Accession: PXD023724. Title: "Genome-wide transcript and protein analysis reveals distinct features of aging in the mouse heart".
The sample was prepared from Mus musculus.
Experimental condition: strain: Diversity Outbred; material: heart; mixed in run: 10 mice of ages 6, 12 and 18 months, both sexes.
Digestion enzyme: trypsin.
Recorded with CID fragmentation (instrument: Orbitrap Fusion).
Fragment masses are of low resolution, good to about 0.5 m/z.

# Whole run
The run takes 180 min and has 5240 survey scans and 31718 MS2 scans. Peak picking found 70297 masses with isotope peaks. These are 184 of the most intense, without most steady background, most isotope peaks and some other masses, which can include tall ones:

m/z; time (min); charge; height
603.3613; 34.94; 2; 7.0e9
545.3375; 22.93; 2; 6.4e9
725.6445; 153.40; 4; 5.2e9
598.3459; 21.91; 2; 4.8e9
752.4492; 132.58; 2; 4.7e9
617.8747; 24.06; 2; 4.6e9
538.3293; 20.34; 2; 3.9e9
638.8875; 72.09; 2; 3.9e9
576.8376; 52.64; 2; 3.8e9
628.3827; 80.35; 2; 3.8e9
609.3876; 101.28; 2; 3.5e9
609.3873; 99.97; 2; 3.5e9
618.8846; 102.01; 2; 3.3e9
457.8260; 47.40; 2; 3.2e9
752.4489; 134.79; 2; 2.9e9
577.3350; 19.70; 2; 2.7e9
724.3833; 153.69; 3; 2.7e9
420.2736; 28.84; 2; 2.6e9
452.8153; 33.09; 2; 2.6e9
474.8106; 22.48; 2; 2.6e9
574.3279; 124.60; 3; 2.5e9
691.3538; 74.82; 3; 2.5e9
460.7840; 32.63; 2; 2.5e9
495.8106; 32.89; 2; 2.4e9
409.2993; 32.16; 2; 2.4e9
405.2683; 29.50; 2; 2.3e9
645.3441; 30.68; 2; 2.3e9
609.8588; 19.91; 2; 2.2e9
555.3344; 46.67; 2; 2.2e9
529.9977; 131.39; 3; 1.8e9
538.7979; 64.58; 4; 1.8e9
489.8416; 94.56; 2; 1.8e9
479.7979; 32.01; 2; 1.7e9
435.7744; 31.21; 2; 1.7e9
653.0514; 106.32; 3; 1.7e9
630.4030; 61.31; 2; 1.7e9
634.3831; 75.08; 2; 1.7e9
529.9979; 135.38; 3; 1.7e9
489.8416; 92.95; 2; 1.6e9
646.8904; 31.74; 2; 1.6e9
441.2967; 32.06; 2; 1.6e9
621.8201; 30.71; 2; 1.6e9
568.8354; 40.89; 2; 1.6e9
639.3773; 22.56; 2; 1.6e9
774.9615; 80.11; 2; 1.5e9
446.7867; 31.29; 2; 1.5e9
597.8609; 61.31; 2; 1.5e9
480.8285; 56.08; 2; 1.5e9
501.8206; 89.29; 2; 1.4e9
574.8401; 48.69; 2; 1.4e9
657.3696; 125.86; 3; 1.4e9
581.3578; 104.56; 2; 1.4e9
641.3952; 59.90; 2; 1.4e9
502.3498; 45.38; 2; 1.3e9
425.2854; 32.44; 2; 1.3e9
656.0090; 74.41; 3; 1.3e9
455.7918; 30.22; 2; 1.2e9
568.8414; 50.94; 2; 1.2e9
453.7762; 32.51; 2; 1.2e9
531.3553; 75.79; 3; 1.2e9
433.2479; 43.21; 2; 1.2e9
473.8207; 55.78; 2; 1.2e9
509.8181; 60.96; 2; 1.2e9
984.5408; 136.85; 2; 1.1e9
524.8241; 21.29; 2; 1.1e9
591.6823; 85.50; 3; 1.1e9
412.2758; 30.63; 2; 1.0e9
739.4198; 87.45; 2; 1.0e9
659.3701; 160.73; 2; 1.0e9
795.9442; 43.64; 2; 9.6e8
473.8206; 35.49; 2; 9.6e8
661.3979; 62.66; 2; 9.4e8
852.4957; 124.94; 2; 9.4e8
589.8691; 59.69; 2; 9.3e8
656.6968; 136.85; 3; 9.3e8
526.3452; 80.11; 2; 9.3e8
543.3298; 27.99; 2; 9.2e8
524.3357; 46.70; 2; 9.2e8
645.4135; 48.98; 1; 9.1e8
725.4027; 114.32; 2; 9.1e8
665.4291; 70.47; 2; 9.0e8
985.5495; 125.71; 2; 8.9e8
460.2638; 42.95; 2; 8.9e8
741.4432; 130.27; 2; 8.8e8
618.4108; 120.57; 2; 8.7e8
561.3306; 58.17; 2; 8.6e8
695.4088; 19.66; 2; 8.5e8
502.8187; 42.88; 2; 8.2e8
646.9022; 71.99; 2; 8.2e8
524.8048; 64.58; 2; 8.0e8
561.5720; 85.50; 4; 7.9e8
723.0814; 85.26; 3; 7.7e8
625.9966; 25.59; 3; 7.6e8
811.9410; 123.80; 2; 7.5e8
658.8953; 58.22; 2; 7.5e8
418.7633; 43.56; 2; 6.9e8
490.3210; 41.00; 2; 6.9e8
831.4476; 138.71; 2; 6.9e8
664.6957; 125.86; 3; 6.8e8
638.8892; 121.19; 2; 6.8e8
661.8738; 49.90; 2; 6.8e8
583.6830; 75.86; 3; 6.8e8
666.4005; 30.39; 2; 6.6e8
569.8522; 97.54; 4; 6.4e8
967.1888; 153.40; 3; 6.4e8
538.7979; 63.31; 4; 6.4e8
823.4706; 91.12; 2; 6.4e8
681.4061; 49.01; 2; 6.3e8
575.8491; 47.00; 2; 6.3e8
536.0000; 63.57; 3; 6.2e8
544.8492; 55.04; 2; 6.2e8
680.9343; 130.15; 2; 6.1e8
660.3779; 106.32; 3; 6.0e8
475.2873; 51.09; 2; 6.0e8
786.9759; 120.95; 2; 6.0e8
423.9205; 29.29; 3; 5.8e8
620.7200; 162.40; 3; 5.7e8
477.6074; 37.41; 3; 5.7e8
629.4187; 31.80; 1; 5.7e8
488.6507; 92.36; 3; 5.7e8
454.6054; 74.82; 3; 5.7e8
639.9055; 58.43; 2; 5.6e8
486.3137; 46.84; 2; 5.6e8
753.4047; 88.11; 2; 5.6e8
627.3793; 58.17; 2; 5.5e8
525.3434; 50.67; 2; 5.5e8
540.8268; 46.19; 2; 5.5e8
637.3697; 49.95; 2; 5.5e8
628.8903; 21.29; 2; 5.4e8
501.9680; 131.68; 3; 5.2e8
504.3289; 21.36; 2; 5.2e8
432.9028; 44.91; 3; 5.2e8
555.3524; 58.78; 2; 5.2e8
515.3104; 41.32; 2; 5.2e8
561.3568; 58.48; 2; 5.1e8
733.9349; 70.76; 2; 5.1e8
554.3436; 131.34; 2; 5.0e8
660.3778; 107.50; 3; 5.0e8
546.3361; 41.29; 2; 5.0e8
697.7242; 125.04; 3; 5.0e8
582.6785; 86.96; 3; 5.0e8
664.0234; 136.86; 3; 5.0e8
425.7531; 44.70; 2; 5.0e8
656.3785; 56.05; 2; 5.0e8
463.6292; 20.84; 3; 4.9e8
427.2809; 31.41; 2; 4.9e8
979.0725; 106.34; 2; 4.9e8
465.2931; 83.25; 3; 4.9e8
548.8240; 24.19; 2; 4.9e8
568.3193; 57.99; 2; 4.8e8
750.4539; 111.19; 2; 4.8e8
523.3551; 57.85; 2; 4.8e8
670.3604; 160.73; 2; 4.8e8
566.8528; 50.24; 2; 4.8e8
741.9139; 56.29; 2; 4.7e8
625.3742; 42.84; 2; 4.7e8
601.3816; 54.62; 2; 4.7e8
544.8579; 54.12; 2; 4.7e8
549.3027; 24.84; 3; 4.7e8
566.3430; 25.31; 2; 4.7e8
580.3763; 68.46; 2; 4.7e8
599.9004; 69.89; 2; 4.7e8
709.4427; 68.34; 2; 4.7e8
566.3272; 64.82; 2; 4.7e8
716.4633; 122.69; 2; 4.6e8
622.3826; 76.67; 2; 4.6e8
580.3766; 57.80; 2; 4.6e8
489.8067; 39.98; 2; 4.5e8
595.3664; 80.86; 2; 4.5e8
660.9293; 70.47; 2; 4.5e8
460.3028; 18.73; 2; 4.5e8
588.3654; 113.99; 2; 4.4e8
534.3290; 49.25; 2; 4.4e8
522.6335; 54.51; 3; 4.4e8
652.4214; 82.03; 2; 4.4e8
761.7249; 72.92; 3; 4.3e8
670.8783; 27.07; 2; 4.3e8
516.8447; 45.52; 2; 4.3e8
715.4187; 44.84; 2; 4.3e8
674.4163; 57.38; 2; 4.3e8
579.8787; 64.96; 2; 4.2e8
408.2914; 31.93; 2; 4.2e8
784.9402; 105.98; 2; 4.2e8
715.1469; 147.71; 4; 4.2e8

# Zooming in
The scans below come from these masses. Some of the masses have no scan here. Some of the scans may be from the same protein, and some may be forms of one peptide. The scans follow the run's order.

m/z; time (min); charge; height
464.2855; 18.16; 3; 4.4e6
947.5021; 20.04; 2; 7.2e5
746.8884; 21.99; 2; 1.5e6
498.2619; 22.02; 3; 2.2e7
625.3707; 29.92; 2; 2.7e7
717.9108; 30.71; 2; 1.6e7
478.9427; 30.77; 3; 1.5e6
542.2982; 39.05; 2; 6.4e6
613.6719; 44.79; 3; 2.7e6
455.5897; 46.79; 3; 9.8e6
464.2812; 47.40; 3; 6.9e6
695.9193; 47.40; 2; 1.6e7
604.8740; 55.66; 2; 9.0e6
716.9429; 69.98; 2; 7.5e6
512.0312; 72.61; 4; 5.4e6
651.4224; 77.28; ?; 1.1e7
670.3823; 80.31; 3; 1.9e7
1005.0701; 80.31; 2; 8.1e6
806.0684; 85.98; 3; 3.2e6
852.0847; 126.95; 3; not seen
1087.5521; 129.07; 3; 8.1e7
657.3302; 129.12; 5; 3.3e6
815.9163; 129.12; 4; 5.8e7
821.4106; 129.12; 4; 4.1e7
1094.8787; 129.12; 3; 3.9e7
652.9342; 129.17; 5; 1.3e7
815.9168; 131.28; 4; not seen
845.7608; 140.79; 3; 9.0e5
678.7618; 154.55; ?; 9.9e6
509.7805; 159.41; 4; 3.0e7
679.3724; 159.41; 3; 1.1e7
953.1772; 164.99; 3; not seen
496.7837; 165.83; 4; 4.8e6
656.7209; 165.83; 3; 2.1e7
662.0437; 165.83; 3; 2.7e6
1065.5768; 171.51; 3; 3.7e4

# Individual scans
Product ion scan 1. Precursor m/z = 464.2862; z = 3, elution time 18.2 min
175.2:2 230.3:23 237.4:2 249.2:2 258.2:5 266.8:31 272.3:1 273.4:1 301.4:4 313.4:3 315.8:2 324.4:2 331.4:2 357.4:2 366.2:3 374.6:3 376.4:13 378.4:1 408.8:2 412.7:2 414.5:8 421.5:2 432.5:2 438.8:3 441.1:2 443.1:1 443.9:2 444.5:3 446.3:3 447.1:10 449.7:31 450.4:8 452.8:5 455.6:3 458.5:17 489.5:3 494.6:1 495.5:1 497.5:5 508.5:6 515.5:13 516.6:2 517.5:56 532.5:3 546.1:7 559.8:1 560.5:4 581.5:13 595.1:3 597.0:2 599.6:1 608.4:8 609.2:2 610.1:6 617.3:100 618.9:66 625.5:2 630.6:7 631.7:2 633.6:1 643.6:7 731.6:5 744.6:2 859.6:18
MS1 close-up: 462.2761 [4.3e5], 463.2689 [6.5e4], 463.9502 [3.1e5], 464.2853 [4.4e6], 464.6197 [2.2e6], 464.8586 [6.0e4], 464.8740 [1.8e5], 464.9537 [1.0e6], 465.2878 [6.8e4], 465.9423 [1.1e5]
Peak identities:
ion	m/z
y1+ +K(+229.16)	376.4
y2+ +R	532.5
y2++	266.8
y6++	489.5
y7++ +L	546.1
b1+ +(+229.16)-A	301.4
b2+ +L	414.5
b3+ +T	515.5
b4+ +Q	643.6
b5+ +T	744.6
b6+ +D	859.6
b7++ +R	508.5
y3-NH3+	630.6
b3-H2O+	497.5
b4-H2O++	313.4
prec-H2O+++	458.5
b3+ 13C	516.6
y3-NH3+ 13C	631.7
Best candidate: (+229.16)-ALTQTDRK(+229.16)
Match confidence: almost certain, 99%

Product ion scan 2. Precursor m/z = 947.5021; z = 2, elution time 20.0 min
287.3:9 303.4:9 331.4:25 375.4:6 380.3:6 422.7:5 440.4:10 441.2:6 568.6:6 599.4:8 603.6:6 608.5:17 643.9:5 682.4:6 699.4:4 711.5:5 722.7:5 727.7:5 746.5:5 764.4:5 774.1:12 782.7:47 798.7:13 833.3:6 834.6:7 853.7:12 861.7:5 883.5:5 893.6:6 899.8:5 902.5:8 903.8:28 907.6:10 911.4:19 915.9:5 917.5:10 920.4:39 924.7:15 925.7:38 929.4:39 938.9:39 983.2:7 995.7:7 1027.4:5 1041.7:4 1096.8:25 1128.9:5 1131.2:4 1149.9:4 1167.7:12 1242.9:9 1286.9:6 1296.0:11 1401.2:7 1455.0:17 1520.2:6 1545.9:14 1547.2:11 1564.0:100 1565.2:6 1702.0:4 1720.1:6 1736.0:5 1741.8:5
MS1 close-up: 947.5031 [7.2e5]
Peak identities:
ion	m/z
y4+	440.4
y6+ +PA	608.5
y9+ +SGT	853.7
y10+ +A	924.7
y11+ +A	995.7
y12+ +T	1096.8
y13+ +A	1167.7
y14+ +Q	1296.0
y17+ +PGN	1564.0
y17++	782.7
b1+ +(+229.16)-T	331.4
b4+ +PGN	599.4
b5+ +Q	727.7
b6+ +A	798.7
b7+ +T	899.8
b9+ +AA	1041.7
b10+ +S	1128.9
b12+ +GT	1286.9
b14+ +PA	1455.0
b17+ +PPA	1720.1
y10-NH3+	907.6
y13-H2O+	1149.9
b17-H2O+	1702.0
a1+	303.4
prec-H2O++	938.9
y17+ 13C	1565.2
Best candidate: (+229.16)-TPGNQATAASGTPAPPAR
Match confidence: almost certain, 99%

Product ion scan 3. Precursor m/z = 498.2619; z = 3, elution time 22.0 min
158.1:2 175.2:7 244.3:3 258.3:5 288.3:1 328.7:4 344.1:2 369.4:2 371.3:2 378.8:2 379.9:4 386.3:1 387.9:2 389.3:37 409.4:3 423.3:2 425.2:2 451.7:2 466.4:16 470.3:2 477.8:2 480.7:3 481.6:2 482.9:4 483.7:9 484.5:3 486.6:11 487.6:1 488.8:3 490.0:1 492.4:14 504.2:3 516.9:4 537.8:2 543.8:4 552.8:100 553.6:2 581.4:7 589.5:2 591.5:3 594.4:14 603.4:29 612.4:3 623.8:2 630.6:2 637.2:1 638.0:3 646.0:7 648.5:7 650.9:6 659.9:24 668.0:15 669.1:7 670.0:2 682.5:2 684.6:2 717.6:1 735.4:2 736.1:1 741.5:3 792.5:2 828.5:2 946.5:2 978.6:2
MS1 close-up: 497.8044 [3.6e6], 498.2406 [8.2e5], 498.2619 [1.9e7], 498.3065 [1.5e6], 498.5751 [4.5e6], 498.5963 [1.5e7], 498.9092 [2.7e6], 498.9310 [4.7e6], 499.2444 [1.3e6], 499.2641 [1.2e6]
Peak identities:
ion	m/z
y1+ +R	175.2
y3+ +TL	389.3
y4+ +D	504.2
y5+ +S	591.5
y6+ +G	648.5
y7+ +S	735.4
y8+ +G	792.5
y9+ +W	978.6
b2++ +(+229.16)-RE	258.3
b4++ +WG	379.9
b5++ +S	423.3
b8++ +GSD	552.8
b9++ +T	603.4
b10++ +L	659.9
b4-NH3+	741.5
b7-H2O++	486.6
b9-H2O++	594.4
prec-H2O+++	492.4
Best candidate: (+229.16)-REWGSGSDTLR
Match confidence: almost certain, 99%

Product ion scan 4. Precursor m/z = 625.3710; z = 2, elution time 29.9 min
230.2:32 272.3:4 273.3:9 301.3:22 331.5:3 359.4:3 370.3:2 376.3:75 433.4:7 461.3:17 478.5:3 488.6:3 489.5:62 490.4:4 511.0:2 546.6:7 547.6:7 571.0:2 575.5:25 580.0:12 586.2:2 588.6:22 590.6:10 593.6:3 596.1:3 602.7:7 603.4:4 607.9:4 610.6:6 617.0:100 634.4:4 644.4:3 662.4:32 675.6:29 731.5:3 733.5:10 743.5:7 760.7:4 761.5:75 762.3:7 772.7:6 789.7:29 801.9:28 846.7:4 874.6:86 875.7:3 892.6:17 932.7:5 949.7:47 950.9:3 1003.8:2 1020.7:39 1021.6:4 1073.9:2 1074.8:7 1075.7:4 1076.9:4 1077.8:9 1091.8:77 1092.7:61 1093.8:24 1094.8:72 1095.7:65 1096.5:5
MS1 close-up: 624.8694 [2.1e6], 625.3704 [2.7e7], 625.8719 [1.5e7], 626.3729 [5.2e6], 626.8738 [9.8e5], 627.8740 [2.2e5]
Peak identities:
ion	m/z
y1+ +K(+229.16)	376.3
y2+ +I	489.5
y3+ +V	588.6
y4+ +S	675.6
y5+ +N	789.7
y6+ +C(+57.02)	949.7
b1+ +(+229.16)-A	301.3
b2+ +C(+57.02)	461.3
b3+ +N	575.5
b4+ +S	662.4
b5+ +V	761.5
b6+ +I	874.6
y1-NH3+	359.4
y5-NH3+	772.7
y6-NH3+	932.7
b4-H2O+	644.4
b5-H2O+	743.5
a1+	273.3
a2+	433.4
a4+	634.4
a5+	733.5
y2+ 13C	490.4
b5+ 13C	762.3
b6+ 13C	875.7
Best candidate: (+229.16)-AC(+57.02)NSVIK(+229.16)
Match confidence: almost certain, 99%

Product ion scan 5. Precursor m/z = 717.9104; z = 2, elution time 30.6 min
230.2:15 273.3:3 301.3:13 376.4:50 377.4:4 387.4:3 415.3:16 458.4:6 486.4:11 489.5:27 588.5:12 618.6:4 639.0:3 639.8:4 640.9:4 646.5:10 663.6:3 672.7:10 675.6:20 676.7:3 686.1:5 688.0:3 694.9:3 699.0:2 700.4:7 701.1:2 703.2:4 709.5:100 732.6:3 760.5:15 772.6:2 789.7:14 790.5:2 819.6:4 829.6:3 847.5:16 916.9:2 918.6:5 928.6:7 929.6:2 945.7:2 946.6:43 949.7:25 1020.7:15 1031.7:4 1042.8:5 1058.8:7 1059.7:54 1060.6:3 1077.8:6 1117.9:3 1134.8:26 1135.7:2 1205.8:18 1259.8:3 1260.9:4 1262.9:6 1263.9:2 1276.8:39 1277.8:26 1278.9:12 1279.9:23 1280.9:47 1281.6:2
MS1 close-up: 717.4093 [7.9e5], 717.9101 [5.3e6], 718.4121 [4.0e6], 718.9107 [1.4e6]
Against scan 4, this peptide measures about 185.08 Da heavier. The peaks in common include that scan's b1+, y1+, y2+, y3+, y4+, y5+ and y6+. Moved by the same mass: scan 4's b2+ to 646.5 (b4+ here), b3+ to 760.5 (b5+ here), b4+ to 847.5 (b6+ here), b5+ to 946.6 (b7+ here), b6+ to 1059.7 (b8+ here).
Peak identities:
ion	m/z
y1+ +K(+229.16)	376.4
y2+ +I	489.5
y3+ +V	588.5
y4+ +S	675.6
y5+ +N	789.7
y6+ +C(+57.02)	949.7
y7+ +A	1020.7
y8+ +N	1134.8
b1+ +(+229.16)-A	301.3
b2+ +N	415.3
b3+ +A	486.4
b4+ +C(+57.02)	646.5
b5+ +N	760.5
b6+ +S	847.5
b7+ +V	946.6
b8+ +I	1059.7
y5-NH3+	772.6
b6-H2O+	829.6
b7-H2O+	928.6
b8-NH3+	1042.8
a1+	273.3
a2+	387.4
a3+	458.4
a5+	732.6
a6+	819.6
a7+	918.6
a8+	1031.7
y1+ 13C	377.4
y4+ 13C	676.7
y5+ 13C	790.5
b8+ 13C	1060.6
y8+ 13C	1135.7
Best candidate: (+229.16)-ANAC(+57.02)NSVIK(+229.16)
Match confidence: almost certain, 99%

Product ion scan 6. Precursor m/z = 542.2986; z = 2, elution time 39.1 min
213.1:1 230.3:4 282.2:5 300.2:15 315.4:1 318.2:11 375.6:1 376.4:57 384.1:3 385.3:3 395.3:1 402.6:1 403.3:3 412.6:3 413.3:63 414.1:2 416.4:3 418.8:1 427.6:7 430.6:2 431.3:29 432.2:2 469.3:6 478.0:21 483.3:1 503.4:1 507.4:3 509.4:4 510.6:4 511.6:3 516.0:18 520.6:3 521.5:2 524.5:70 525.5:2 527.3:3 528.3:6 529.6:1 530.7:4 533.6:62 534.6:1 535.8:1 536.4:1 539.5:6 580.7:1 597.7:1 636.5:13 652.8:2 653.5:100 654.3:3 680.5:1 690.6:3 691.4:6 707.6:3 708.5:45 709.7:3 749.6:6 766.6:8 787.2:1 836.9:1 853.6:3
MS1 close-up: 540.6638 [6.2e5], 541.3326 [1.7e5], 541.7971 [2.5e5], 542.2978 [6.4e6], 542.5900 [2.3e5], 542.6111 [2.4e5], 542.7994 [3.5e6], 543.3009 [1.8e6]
Peak identities:
ion	m/z
y1+ +K(+229.16)	376.4
y2+ +Y	539.5
y3+ +N	653.5
y4+ +L	766.6
y5+ +S	853.6
y5++	427.6
y6++ +T	478.0
b3+ +(+42.01)-STS	318.2
b4+ +L	431.3
b6+ +NY	708.5
y3-NH3+	636.5
y4-NH3+	749.6
b3-H2O+	300.2
b4-H2O+	413.3
b5-H2O+	527.3
b5-NH3+	528.3
b6-NH3+	691.4
a4+	403.3
prec-H2O++	533.6
b4-H2O+ 13C	414.1
b4+ 13C	432.2
b6+ 13C	709.7
Best candidate: (+42.01)-STSLNYK(+229.16)
Match confidence: almost certain, 99%

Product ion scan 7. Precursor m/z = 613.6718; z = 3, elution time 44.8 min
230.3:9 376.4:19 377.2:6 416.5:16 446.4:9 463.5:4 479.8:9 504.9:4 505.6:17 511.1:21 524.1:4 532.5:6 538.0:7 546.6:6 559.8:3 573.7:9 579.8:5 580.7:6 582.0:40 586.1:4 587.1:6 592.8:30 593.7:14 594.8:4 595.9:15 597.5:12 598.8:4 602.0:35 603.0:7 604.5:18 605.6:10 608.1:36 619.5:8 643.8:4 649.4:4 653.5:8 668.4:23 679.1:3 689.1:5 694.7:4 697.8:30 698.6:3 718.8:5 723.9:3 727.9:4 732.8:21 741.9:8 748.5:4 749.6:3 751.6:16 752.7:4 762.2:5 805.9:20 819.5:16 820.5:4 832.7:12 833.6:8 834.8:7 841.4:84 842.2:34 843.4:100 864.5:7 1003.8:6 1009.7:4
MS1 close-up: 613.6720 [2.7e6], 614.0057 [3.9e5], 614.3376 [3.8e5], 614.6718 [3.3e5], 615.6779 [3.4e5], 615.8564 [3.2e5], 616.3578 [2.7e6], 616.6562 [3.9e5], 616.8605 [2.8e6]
Peak identities:
ion	m/z
y1+ +K(+229.16)	376.4
y2+ +E	505.6
y3+ +N	619.5
y4+ +E	748.5
y5+ +A	819.5
y8++ +ALR	580.7
y9+++ +S	416.5
y10++ +F	697.8
y11++ +E	762.2
b2+ +(+229.16)-SE	446.4
b5+ +FSA	751.6
b6+ +L	864.5
b7++ +R	511.1
b8++ +A	546.6
b11++ +ENE	732.8
b9-H2O++	602.0
prec-H2O+++	608.1
y1+ 13C	377.2
b5+ 13C	752.7
y5+ 13C	820.5
Best candidate: (+229.16)-SEFSALRAENEK(+229.16)
Match confidence: almost certain, 99%

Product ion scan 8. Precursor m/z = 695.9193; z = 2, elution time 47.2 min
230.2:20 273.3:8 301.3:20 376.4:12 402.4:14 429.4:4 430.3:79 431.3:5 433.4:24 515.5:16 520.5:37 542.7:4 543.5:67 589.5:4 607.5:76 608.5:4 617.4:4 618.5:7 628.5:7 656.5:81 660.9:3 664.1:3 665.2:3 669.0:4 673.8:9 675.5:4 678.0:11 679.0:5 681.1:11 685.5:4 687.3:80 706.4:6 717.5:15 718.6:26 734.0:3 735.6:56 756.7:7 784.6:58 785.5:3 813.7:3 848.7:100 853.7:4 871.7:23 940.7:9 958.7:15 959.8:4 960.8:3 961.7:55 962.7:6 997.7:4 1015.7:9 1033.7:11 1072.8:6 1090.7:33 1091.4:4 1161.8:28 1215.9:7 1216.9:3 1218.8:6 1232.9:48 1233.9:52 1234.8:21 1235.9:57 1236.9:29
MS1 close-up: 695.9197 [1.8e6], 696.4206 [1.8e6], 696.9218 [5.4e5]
Peak identities:
ion	m/z
y1+ +K(+229.16)	376.4
y2+ +G	433.4
y3+ +S	520.5
y4+ +S	607.5
y5+ +Q	735.6
y6+ +L	848.7
y7+ +I	961.7
y8+ +E	1090.7
b1+ +(+229.16)-A	301.3
b2+ +E	430.3
b3+ +I	543.5
b4+ +L	656.5
b5+ +Q	784.6
b6+ +S	871.7
b7+ +S	958.7
b8+ +G	1015.7
y4-H2O+	589.5
y5-H2O+	717.5
y5-NH3+	718.6
y8-H2O+	1072.8
b6-H2O+	853.7
b7-H2O+	940.7
b8-H2O+	997.7
a1+	273.3
a2+	402.4
a3+	515.5
a4+	628.5
prec-H2O++	687.3
b2+ 13C	431.3
y4+ 13C	608.5
b5+ 13C	785.5
b7+ 13C	959.8
y7+ 13C	962.7
Best candidate: (+229.16)-AEILQSSGK(+229.16)
Match confidence: almost certain, 99%

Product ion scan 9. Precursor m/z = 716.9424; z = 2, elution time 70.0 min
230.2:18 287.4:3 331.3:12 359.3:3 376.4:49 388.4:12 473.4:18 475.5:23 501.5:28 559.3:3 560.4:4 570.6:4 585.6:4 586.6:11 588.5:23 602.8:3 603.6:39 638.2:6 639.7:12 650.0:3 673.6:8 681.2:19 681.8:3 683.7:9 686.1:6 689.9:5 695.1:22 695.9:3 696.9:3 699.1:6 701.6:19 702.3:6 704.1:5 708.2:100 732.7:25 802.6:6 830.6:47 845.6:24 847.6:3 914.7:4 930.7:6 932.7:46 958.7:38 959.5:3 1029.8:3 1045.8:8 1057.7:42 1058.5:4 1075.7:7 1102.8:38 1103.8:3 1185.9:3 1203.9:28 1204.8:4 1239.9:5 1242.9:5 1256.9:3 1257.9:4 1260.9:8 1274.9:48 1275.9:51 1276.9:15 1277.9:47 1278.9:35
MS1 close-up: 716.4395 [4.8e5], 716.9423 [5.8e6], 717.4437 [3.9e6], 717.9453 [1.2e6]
Peak identities:
ion	m/z
y1+ +K(+229.16)	376.4
y2+ +V	475.5
y3+ +Q	603.6
y4+ +E	732.7
y5+ +L	845.6
y6+ +S	932.7
y7+ +L	1045.8
y8+ +G	1102.8
b1+ +(+229.16)-T	331.3
b2+ +G	388.4
b3+ +L	501.5
b4+ +S	588.5
b5+ +L	701.6
b6+ +E	830.6
b7+ +Q	958.7
b8+ +V	1057.7
y1-NH3+	359.3
y3-H2O+	585.6
y3-NH3+	586.6
y6-H2O+	914.7
b4-H2O+	570.6
b5-H2O+	683.7
a3+	473.4
a5+	673.6
a6+	802.6
a7+	930.7
a8+	1029.8
prec-H2O++	708.2
b7+ 13C	959.5
y8+ 13C	1103.8
Best candidate: (+229.16)-TGLSLEQVK(+229.16)
Match confidence: almost certain, 99%

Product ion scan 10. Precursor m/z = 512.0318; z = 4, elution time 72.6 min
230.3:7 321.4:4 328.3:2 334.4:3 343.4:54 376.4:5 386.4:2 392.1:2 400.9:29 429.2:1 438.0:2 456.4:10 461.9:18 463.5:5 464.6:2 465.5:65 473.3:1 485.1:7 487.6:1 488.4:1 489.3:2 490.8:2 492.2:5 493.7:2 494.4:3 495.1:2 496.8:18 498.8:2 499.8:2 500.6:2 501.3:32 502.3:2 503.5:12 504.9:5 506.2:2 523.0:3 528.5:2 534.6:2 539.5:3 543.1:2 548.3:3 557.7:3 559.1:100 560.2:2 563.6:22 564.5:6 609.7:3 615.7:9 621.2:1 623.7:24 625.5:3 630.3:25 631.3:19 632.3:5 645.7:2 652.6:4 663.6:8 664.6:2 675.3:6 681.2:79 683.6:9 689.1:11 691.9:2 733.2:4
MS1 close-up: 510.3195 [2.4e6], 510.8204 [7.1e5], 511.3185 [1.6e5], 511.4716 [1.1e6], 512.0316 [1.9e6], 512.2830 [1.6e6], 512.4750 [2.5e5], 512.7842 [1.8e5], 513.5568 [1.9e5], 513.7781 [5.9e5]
Peak identities:
ion	m/z
y1+ +K(+229.16)	376.4
y2+ +S	463.5
y4+ +VT	663.6
y5++ +D(+21.98)	400.9
y6++ +E	465.5
y7++ +D	523.0
y9++ +GQ	615.7
y10++ +F	689.1
b7++	501.3
b8++ +D	559.1
b9++ +E	623.7
b3-NH3+	539.5
b4-NH3+	652.6
y2+ 13C	464.6
y4+ 13C	664.6
Best candidate: (+229.16)-RIGIFGQDEDVTSK(+229.16) plus a sodium ion in place of a proton (+21.982 Da), site not determined
Match confidence: highly likely, 90%

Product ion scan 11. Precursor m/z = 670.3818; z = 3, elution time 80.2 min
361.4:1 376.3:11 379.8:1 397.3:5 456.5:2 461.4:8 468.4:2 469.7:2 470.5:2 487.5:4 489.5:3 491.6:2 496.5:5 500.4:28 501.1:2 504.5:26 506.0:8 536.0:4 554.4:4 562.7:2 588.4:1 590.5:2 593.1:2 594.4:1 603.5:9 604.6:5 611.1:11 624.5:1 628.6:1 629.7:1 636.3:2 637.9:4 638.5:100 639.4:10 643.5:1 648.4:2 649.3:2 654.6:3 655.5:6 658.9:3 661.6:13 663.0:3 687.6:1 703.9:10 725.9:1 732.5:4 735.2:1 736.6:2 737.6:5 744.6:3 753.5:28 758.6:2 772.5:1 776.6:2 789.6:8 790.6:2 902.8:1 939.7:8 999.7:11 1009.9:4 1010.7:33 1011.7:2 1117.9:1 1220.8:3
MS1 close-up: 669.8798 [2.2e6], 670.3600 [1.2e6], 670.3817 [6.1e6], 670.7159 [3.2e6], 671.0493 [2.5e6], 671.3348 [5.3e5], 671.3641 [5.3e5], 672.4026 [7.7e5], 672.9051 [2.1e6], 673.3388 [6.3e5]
Peak identities:
ion	m/z
y1+ +K(+229.16)	376.3
y2+ +Q	504.5
y3+ +V	603.5
y4+ +E	732.5
y5+ +G	789.6
y7+ +PI	999.7
y7++	500.4
y8++ +A	536.0
b6+	776.6
b7+ +Y	939.7
b7++	470.5
b8+ +A	1010.7
b8++	506.0
b9++ +P	554.4
b10+ +I	1220.8
b10++	611.1
b12++ +GE	703.9
b13++ +V	753.5
y2-NH3+	487.5
b6-H2O+	758.6
b7-H2O++	461.4
b13-H2O++	744.6
y5+ 13C	790.6
b8+ 13C	1011.7
Best candidate: (+229.16)-SITGSTYAPIGEVQK(+229.16)
Match confidence: almost certain, 99%

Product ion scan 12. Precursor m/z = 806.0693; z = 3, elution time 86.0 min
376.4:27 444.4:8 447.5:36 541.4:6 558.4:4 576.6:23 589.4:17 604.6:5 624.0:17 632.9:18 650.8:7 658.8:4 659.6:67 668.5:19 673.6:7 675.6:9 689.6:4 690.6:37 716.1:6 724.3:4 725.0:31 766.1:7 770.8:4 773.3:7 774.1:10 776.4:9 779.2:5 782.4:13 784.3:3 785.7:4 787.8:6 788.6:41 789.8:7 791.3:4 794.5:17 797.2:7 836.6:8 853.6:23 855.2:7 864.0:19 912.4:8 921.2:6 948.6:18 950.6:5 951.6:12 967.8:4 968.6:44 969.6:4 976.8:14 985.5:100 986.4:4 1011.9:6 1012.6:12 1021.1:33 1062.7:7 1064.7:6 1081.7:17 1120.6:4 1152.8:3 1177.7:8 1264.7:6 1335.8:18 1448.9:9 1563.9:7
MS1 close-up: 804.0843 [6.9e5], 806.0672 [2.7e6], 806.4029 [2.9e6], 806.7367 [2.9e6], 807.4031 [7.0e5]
Peak identities:
ion	m/z
y1+ +K(+229.16)	376.4
y2+ +A	447.5
y4+ +NE	690.6
y5+ +Y	853.6
y6+ +D	968.6
y7+ +L	1081.7
y7++	541.4
y8+ +A	1152.8
b2+ +(+229.16)-TI	444.4
b3+ +C(+57.02)	604.6
b4+ +A	675.6
b5+ +L	788.6
b6+ +C(+57.02)	948.6
b7+ +N	1062.7
b8+ +D	1177.7
b8++	589.4
b9+ +S	1264.7
b9++	632.9
b10+ +A	1335.8
b10++	668.5
b11+ +L	1448.9
b11++	725.0
b12+ +D	1563.9
b12++	782.4
b13++ +Y	864.0
b14++ +N	921.2
b15++ +E	985.5
b16++ +A	1021.1
y3-H2O+	558.4
y5-NH3+	836.6
y6-H2O+	950.6
y6-NH3+	951.6
y7-NH3+	1064.7
b9-H2O++	624.0
b10-H2O++	659.6
b11-H2O++	716.1
b13-H2O++	855.2
b15-H2O++	976.8
y3+ or a3+	576.6
b5+ 13C	789.8
y6+ 13C	969.6
Best candidate: (+229.16)-TIC(+57.02)ALC(+57.02)NDSALDYNEAK(+229.16)
Match confidence: almost certain, 99%

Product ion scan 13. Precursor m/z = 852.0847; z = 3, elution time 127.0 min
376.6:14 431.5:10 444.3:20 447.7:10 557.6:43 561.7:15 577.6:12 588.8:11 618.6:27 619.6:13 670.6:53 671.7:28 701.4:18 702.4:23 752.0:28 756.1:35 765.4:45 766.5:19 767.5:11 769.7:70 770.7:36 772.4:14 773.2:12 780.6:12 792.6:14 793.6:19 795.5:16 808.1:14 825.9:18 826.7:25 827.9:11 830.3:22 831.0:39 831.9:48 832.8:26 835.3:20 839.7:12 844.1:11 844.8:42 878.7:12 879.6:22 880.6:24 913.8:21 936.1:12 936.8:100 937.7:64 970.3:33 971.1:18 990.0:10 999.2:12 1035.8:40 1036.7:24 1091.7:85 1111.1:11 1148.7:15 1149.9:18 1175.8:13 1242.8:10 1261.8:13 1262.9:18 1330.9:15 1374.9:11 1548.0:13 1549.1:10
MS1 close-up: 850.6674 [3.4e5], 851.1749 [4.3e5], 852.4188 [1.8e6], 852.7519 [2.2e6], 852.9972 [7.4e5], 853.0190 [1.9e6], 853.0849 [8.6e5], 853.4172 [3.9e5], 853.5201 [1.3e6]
Peak identities: -
Best candidate: unassigned

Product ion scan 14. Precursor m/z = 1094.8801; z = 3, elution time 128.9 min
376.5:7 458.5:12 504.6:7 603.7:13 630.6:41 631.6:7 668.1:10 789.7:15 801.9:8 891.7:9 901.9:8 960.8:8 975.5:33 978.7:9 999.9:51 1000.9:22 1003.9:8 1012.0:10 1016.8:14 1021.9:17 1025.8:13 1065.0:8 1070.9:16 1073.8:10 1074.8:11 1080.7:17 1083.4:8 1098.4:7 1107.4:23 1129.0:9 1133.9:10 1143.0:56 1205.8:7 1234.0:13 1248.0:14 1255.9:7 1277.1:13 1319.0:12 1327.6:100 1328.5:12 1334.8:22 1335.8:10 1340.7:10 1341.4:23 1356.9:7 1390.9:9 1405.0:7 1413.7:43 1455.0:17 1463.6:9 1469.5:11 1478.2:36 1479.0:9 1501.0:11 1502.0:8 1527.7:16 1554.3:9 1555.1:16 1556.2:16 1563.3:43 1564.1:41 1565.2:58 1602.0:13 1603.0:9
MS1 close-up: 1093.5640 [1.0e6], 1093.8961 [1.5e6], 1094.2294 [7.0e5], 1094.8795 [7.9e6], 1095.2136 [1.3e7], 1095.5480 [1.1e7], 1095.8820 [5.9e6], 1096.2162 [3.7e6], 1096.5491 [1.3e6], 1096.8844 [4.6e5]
Relative to scan 11, this peptide measures about 1273.49 Da heavier. The peaks in common include scan 11's y1+, y2+, y3+, y5+ and y7+. Moved by the same mass, divided by the ion's charge: scan 11's b7++ to 1107.4 (b18++ here), b10++ to 1248.0 (b21++ here), b12++ to 1340.7 (b23++ here).
Peak identities:
ion	m/z
y1+ +K(+229.16)	376.5
y2+ +Q	504.6
y3+ +V	603.7
y5+ +GE	789.7
y7+ +PI	999.9
y8+ +A	1070.9
y9+ +Y	1234.0
y10+ +T	1334.8
y10++	668.1
y21++	1277.1
y22++ +T	1327.6
b2+ +(+229.16)-VE	458.5
b4+ +GD	630.6
b6+ +TC(+57.02)	891.7
b7+ +S	978.7
b9+ +LN	1205.8
b10+ +E(+21.98)	1356.9
b17++	1025.8
b18++ +Y	1107.4
b21++ +API	1248.0
b23++ +GE	1340.7
b7-H2O+	960.8
b8-H2O+	1073.8
b17-H2O++	1016.8
b18-H2O++	1098.4
b19-H2O++	1133.9
b4+ 13C	631.6
y7+ 13C	1000.9
y10+ 13C	1335.8
Best candidate: (+229.16)-VEGDTC(+57.02)SLNEFSITGSTYAPIGEVQK(+229.16) with a sodium ion in place of a proton (+21.982 Da) (unlocalised)
Match confidence: highly likely, 90%

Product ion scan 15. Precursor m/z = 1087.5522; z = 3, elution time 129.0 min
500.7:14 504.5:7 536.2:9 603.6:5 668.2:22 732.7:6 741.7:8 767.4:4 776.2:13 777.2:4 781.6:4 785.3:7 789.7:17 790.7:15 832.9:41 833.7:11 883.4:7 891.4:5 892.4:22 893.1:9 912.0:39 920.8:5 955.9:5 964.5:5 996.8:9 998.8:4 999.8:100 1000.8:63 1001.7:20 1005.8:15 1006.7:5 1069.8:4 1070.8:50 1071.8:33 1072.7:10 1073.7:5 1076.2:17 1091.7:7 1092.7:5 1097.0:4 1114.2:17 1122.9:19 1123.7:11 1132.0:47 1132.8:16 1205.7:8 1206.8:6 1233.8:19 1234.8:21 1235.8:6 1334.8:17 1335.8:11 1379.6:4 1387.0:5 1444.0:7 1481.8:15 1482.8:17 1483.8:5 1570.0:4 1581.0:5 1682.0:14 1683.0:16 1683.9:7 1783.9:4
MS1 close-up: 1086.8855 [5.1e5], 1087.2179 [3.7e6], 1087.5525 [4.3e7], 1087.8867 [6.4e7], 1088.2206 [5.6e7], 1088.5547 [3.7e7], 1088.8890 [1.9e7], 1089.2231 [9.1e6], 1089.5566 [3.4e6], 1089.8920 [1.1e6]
Relative to scan 14, the neutral mass is about 21.98 Da lighter. The peaks in common include scan 14's b6+, b9+, y2+, y3+, y5+, y7+, y8+ and y9+.
Peak identities:
ion	m/z
y2+ +QK(+229.16)	504.5
y3+ +V	603.6
y4+ +E	732.7
y5+ +G	789.7
y7+ +PI	999.8
y7++	500.7
y8+ +A	1070.8
y8++	536.2
y9+ +Y	1233.8
b6+	891.4
b8+ +SL	1091.7
b9+ +N	1205.7
b11+ +EF	1481.8
b11++	741.7
b13+ +SI	1682.0
b14++ +T	892.4
b15++ +G	920.8
b19++	1132.0
y13-H2O++	781.6
b17-H2O++	1005.8
b19-H2O++	1122.9
y10++ or b10++	668.2
y10+ or b10+	1334.8
y7+ 13C	1000.8
y8+ 13C	1071.8
b8+ 13C	1092.7
b9+ 13C	1206.8
b13+ 13C	1683.0
Best candidate: (+229.16)-VEGDTC(+57.02)SLNEFSITGSTYAPIGEVQK(+229.16)
Match confidence: almost certain, 99%

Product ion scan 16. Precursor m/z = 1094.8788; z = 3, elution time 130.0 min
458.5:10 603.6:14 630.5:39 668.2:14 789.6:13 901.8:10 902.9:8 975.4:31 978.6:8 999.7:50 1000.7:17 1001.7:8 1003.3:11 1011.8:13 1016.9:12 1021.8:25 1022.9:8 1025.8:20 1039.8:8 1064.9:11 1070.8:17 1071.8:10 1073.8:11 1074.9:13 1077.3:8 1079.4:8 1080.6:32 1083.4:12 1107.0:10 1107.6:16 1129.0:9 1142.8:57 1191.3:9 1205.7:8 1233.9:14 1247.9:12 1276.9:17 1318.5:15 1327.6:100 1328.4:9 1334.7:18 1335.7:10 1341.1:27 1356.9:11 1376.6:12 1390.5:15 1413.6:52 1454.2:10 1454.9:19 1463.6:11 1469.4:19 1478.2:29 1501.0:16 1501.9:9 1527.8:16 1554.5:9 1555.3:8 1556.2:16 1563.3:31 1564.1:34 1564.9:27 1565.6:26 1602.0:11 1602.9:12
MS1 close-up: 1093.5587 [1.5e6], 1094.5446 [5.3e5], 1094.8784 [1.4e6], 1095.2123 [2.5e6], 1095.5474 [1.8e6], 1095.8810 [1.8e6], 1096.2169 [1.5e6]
Peak identities: -
Best candidate: no peptide assigned

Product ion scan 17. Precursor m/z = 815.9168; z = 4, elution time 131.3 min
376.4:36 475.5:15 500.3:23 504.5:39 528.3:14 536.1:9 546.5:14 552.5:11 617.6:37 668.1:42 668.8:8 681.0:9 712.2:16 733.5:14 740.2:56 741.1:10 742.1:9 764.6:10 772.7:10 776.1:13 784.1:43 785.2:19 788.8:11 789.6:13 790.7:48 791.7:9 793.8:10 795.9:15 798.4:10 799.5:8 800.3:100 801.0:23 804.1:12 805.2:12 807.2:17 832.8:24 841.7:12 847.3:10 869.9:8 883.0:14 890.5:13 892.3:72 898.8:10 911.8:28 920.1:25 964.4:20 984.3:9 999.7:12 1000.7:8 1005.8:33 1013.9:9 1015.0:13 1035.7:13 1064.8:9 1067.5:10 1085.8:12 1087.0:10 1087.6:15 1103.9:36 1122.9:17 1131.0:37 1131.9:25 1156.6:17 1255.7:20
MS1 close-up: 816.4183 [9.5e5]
Same neutral mass as scan 15, in a different charge state, but 2 min later. Recurring here: scan 15's b14++, y2+, y5+, y7+ and y7++.
Peak identities:
ion	m/z
y1+ +K(+229.16)	376.4
y2+ +Q	504.5
y5+ +GEV	789.6
y7+ +PI	999.7
y7++	500.3
y9++ +YA	617.6
y12++ +GST	740.2
y13++ +T	790.7
y14++ +I	847.3
y15++ +S	890.5
y18++ +NEF	1085.8
b13++	841.7
b14++ +T	892.3
b14-H2O++	883.0
b17-H2O++	1005.8
y10++ or b10++	668.1
y16++ or b16++	964.4
y7+ 13C	1000.7
Best candidate: (+229.16)-VEGDTC(+57.02)SLNEFSITGSTYAPIGEVQK(+229.16)
Match confidence: almost certain, 99%

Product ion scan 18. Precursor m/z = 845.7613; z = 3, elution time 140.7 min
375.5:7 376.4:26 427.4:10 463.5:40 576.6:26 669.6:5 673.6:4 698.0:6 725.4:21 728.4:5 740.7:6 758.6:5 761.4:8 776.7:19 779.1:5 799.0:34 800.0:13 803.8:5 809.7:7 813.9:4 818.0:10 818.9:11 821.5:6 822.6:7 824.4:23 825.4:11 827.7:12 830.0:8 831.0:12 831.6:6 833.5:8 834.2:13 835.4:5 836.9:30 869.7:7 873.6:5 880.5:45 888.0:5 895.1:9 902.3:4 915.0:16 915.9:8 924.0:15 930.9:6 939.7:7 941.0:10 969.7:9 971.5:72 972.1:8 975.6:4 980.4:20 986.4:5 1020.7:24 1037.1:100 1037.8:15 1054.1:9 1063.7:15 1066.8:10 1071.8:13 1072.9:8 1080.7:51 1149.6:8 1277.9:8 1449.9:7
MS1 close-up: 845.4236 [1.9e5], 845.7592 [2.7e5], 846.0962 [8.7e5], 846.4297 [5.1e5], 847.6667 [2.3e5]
Peak identities:
ion	m/z
y1+ +K(+229.16)	376.4
y2+ +S	463.5
y3+ +L	576.6
y5+ +SL	776.7
y6+ +Y	939.7
b6+	873.6
b7+ +F	1020.7
b8+ +E	1149.6
b11++ +QGD	725.4
b12++ +F	799.0
b13++ +Y	880.5
b14++ +S	924.0
b15++ +L	980.4
b16++ +L	1037.1
b17++ +S	1080.7
b14-H2O++	915.0
b15-H2O++	971.5
b17-H2O++	1071.8
Best candidate: (+229.16)-QGEEEAFEQGDFYSLLSK(+229.16)
Match confidence: almost certain, 99%

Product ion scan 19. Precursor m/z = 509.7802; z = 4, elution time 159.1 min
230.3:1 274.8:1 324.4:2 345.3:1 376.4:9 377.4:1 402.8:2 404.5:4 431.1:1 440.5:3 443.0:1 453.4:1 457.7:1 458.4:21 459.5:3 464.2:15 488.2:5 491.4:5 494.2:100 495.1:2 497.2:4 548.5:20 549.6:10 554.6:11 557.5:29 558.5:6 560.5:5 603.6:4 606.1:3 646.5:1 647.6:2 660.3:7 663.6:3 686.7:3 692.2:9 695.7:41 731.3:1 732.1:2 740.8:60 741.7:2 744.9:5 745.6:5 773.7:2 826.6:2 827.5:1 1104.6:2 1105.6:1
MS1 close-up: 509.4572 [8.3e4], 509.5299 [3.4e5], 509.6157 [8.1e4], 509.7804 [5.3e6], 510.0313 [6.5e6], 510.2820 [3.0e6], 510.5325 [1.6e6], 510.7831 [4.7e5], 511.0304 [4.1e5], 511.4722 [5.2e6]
Peak identities:
ion	m/z
y1+ +K(+229.16)	376.4
y2+ +D	491.4
y3+ +G	548.5
y4+ +V	647.6
y9++	606.1
y10++ +D	663.6
y11++ +G	692.2
y12++ +P	740.8
b1+ +(+229.16)-D	345.3
b2+ +I	458.4
b3+ +V	557.5
b6+ +PGD	826.6
b9++ +IVE(+37.95)	603.6
b10++ +I	660.3
b11++ +A	695.7
b12++ +V	744.9
b2-H2O+	440.5
y1+ 13C	377.4
b2+ 13C	459.5
b3+ 13C	558.5
b6+ 13C	827.5
Best candidate: (+229.16)-DIVPGDIVEIAVGDK(+229.16) with a calcium ion in place of two protons (+37.947 Da) (unlocalised)
Match confidence: highly likely, 90%

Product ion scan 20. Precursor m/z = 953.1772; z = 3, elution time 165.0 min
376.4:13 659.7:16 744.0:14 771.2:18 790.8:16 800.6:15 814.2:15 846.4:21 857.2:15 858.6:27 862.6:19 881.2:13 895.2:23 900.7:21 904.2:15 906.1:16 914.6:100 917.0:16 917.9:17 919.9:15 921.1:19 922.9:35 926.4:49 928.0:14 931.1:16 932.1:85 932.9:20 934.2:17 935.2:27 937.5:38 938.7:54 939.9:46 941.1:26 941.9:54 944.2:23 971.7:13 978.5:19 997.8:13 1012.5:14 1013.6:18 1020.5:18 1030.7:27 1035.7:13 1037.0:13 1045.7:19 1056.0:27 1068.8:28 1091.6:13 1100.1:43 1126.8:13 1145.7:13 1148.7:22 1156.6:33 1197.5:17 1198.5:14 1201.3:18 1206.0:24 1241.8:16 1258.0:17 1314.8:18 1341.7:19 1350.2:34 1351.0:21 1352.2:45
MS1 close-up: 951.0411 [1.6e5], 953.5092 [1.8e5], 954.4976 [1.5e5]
Peak identities:
ion	m/z
y1+ +K(+229.16)	376.4
y7+	1030.7
y11++	771.2
y14++ +C(+57.02)SV	944.2
y19++	1201.3
y20++ +L	1258.0
b6+	858.6
b7+ +I	971.7
b14++	914.6
b15++ +Q	978.5
b16++ +N	1035.7
b17++ +E	1100.1
b18++ +L	1156.6
b19++ +V	1206.0
b20++ +A	1241.8
y7-H2O+	1012.5
y7-NH3+	1013.6
b10++ or y4+	659.7
Best candidate: (+229.16)-NLSNAEIC(+57.02)SVFLLDQNELVAK(+229.16) plus a sodium ion in place of a proton (+21.982 Da), site not determined
Match confidence: about even, 40%
Other candidates: something unlisted [about even, 60%]

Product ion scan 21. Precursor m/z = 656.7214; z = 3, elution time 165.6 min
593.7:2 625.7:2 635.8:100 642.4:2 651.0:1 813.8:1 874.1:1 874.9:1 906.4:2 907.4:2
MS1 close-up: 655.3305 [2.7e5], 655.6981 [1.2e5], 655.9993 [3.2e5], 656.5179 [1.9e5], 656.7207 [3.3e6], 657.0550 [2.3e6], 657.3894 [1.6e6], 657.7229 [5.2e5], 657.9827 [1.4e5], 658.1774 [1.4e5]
Peak identities: -
Best candidate: none found

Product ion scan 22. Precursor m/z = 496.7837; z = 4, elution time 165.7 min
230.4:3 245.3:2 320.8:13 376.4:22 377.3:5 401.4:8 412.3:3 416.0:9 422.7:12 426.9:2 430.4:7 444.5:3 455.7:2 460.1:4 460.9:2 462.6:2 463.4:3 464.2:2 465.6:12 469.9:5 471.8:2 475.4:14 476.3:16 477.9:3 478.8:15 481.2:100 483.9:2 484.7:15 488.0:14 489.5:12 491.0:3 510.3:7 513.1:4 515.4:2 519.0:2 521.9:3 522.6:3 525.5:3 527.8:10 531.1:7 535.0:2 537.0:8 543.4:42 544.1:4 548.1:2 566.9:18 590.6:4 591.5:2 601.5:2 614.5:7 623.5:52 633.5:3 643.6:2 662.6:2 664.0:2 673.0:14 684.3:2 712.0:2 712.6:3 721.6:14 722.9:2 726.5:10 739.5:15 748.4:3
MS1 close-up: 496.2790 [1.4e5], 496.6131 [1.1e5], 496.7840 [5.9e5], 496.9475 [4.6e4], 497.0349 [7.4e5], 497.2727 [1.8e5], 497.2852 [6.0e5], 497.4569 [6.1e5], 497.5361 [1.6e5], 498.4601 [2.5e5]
Peak identities:
ion	m/z
y1+ +K(+229.16)	376.4
y2+ +L	489.5
y3+ +T	590.6
y6++ +M(+15.99)D(+37.95)E	510.3
y7++ +L	566.9
y8++ +I	623.5
y9++ +V	673.0
b2+ +(+229.16)-IS	430.4
b3+ +L	543.4
b4++ +P	320.8
b5+ +V	739.5
b9++	633.5
b2-H2O+	412.3
y10++ or b5-H2O+	721.6
y1+ 13C	377.3
y3+ 13C	591.5
Best candidate: (+229.16)-ISLPVILM(+15.99)DETLK(+229.16) with a calcium ion in place of two protons (+37.947 Da); the site is not settled
Match confidence: highly likely, 90%

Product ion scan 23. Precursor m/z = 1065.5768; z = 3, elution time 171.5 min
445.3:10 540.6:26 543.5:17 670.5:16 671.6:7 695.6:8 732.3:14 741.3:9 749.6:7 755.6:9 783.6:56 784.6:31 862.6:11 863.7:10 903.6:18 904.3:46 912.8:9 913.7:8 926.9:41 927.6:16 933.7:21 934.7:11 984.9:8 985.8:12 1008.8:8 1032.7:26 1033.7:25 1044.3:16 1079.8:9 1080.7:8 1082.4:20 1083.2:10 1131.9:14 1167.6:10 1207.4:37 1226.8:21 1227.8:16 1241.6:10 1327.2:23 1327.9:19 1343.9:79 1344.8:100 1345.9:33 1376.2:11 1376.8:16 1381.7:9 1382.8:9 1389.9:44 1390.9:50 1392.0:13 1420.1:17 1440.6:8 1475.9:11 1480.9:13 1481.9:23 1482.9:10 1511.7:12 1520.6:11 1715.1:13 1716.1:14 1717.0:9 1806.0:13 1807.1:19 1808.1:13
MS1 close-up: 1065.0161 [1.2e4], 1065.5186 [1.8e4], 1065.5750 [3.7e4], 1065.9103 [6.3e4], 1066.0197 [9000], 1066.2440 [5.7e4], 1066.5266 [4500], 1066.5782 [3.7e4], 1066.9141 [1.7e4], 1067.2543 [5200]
Peak identities:
ion	m/z
y5+	543.5
y8+ +FGD	862.6
y9+ +A	933.7
y10+ +V	1032.7
y13+ +PVD	1343.9
y14+ +H	1480.9
y14++	741.3
y17+ +PVE	1806.0
y17++	903.6
y18++ +Y	984.9
y25++	1376.2
b2+ +(+229.16)-QS	445.3
b4+ +PQ	670.5
b5+ +L	783.6
b7+ +PQ	1008.8
b8+ +A	1079.8
b8++	540.6
b9+ +F	1226.8
b10+ +Y	1389.9
b10++	695.6
b13+ +PVE	1715.1
b14++ +H	926.9
b17++ +PVD	1082.4
b18++ +V	1131.9
b19++ +A	1167.6
b4+ 13C	671.6
b5+ 13C	784.6
y9+ 13C	934.7
b9+ 13C	1227.8
b13+ 13C	1716.1
Best candidate: (+229.16)-QSPQLPQAFYPVEHPVDVAFGDILAAR
Match confidence: highly likely, 90%

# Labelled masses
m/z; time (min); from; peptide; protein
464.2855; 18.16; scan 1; (+229.16)-ALTQTDRK(+229.16); Mcur1
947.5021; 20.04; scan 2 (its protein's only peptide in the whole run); (+229.16)-TPGNQATAASGTPAPPAR; Ybx2 (rests on one peptide)
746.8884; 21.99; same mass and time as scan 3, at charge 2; (+229.16)-REWGSGSDTLR; Atp2a2
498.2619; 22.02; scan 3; (+229.16)-REWGSGSDTLR; Atp2a2
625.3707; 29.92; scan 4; (+229.16)-AC(+57.02)NSVIK(+229.16); Atp2a2 (or a close relative)
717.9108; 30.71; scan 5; (+229.16)-ANAC(+57.02)NSVIK(+229.16); Atp2a2
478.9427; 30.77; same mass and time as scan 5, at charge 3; (+229.16)-ANAC(+57.02)NSVIK(+229.16); Atp2a2
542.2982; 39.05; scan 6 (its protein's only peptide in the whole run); (+42.01)-STSLNYK(+229.16); Trim55 (rests on one peptide)
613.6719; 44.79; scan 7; (+229.16)-SEFSALRAENEK(+229.16); Mcur1
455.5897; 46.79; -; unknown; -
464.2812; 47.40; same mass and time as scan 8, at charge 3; (+229.16)-AEILQSSGK(+229.16); Pam
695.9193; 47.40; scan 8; (+229.16)-AEILQSSGK(+229.16); Pam
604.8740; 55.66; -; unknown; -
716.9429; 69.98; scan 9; (+229.16)-TGLSLEQVK(+229.16); Atp2a2
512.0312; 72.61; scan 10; (+229.16)-RIGIFGQDEDVTSK(+229.16) plus a sodium ion in place of a proton (+21.982 Da), site not determined; Atp2a2
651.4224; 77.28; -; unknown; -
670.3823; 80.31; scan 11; (+229.16)-SITGSTYAPIGEVQK(+229.16); Atp2a2
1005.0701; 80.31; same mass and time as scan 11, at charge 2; (+229.16)-SITGSTYAPIGEVQK(+229.16); Atp2a2
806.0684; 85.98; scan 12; (+229.16)-TIC(+57.02)ALC(+57.02)NDSALDYNEAK(+229.16); Atp2a2 (or a close relative)
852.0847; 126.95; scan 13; unknown; -
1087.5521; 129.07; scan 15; (+229.16)-VEGDTC(+57.02)SLNEFSITGSTYAPIGEVQK(+229.16); Atp2a2
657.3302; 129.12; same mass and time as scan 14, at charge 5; (+229.16)-VEGDTC(+57.02)SLNEFSITGSTYAPIGEVQK(+229.16) and a sodium ion in place of a proton (+21.982 Da), position not fixed by the fragments; Atp2a2
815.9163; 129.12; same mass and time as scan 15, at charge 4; (+229.16)-VEGDTC(+57.02)SLNEFSITGSTYAPIGEVQK(+229.16); Atp2a2
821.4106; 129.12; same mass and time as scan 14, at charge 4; (+229.16)-VEGDTC(+57.02)SLNEFSITGSTYAPIGEVQK(+229.16) with a sodium ion in place of a proton (+21.982 Da); the site is not settled; Atp2a2
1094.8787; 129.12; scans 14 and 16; (+229.16)-VEGDTC(+57.02)SLNEFSITGSTYAPIGEVQK(+229.16), carrying a sodium ion in place of a proton (+21.982 Da) at an undetermined site; Atp2a2
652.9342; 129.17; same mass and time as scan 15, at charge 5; (+229.16)-VEGDTC(+57.02)SLNEFSITGSTYAPIGEVQK(+229.16); Atp2a2
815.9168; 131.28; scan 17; (+229.16)-VEGDTC(+57.02)SLNEFSITGSTYAPIGEVQK(+229.16); Atp2a2
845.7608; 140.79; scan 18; (+229.16)-QGEEEAFEQGDFYSLLSK(+229.16); Pam
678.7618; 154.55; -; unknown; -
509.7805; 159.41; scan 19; (+229.16)-DIVPGDIVEIAVGDK(+229.16) and a calcium ion in place of two protons (+37.947 Da), position not fixed by the fragments; Atp2a2
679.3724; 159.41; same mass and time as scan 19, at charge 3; (+229.16)-DIVPGDIVEIAVGDK(+229.16) plus a calcium ion in place of two protons (+37.947 Da), site not determined; Atp2a2
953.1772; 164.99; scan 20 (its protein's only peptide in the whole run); (+229.16)-NLSNAEIC(+57.02)SVFLLDQNELVAK(+229.16), carrying a sodium ion in place of a proton (+21.982 Da) at an undetermined site (only a guess); Pde2a, if the peptide is right (rests on one peptide)
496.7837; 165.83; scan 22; (+229.16)-ISLPVILM(+15.99)DETLK(+229.16) with a calcium ion in place of two protons (+37.947 Da); the site is not settled; Atp2a2
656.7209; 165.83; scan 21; unknown; -
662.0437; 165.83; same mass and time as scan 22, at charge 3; (+229.16)-ISLPVILM(+15.99)DETLK(+229.16) + a calcium ion in place of two protons (+37.947 Da) (site open); Atp2a2
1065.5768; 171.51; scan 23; (+229.16)-QSPQLPQAFYPVEHPVDVAFGDILAAR; Pam

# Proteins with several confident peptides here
- Scans 1 and 7: 2 peptides of Mitochondrial calcium uniporter regulator 1 (Mcur1, Q9CXD6). These scans cover residues 218-229 and 291-298 of its 340 residues.
- Scans 3, 4, 5, 9, 10, 11, 12, 14, 15, 17, 19 and 22: 10 peptides of Sarcoplasmic/endoplasmic reticulum calcium ATPase 2 (Atp2a2, O55143). These scans cover residues 22-30, 144-158, 372-397, 415-431, 468-476, 549-559, 637-650 and 972-984 of its 1044 residues. 2 of the peptides could also come from a close relative.
- Scans 8, 18 and 23: 3 peptides of Peptidyl-glycine alpha-amidating monooxygenase (Pam, P97467). These scans cover residues 265-291, 383-400 and 570-578 of its 979 residues.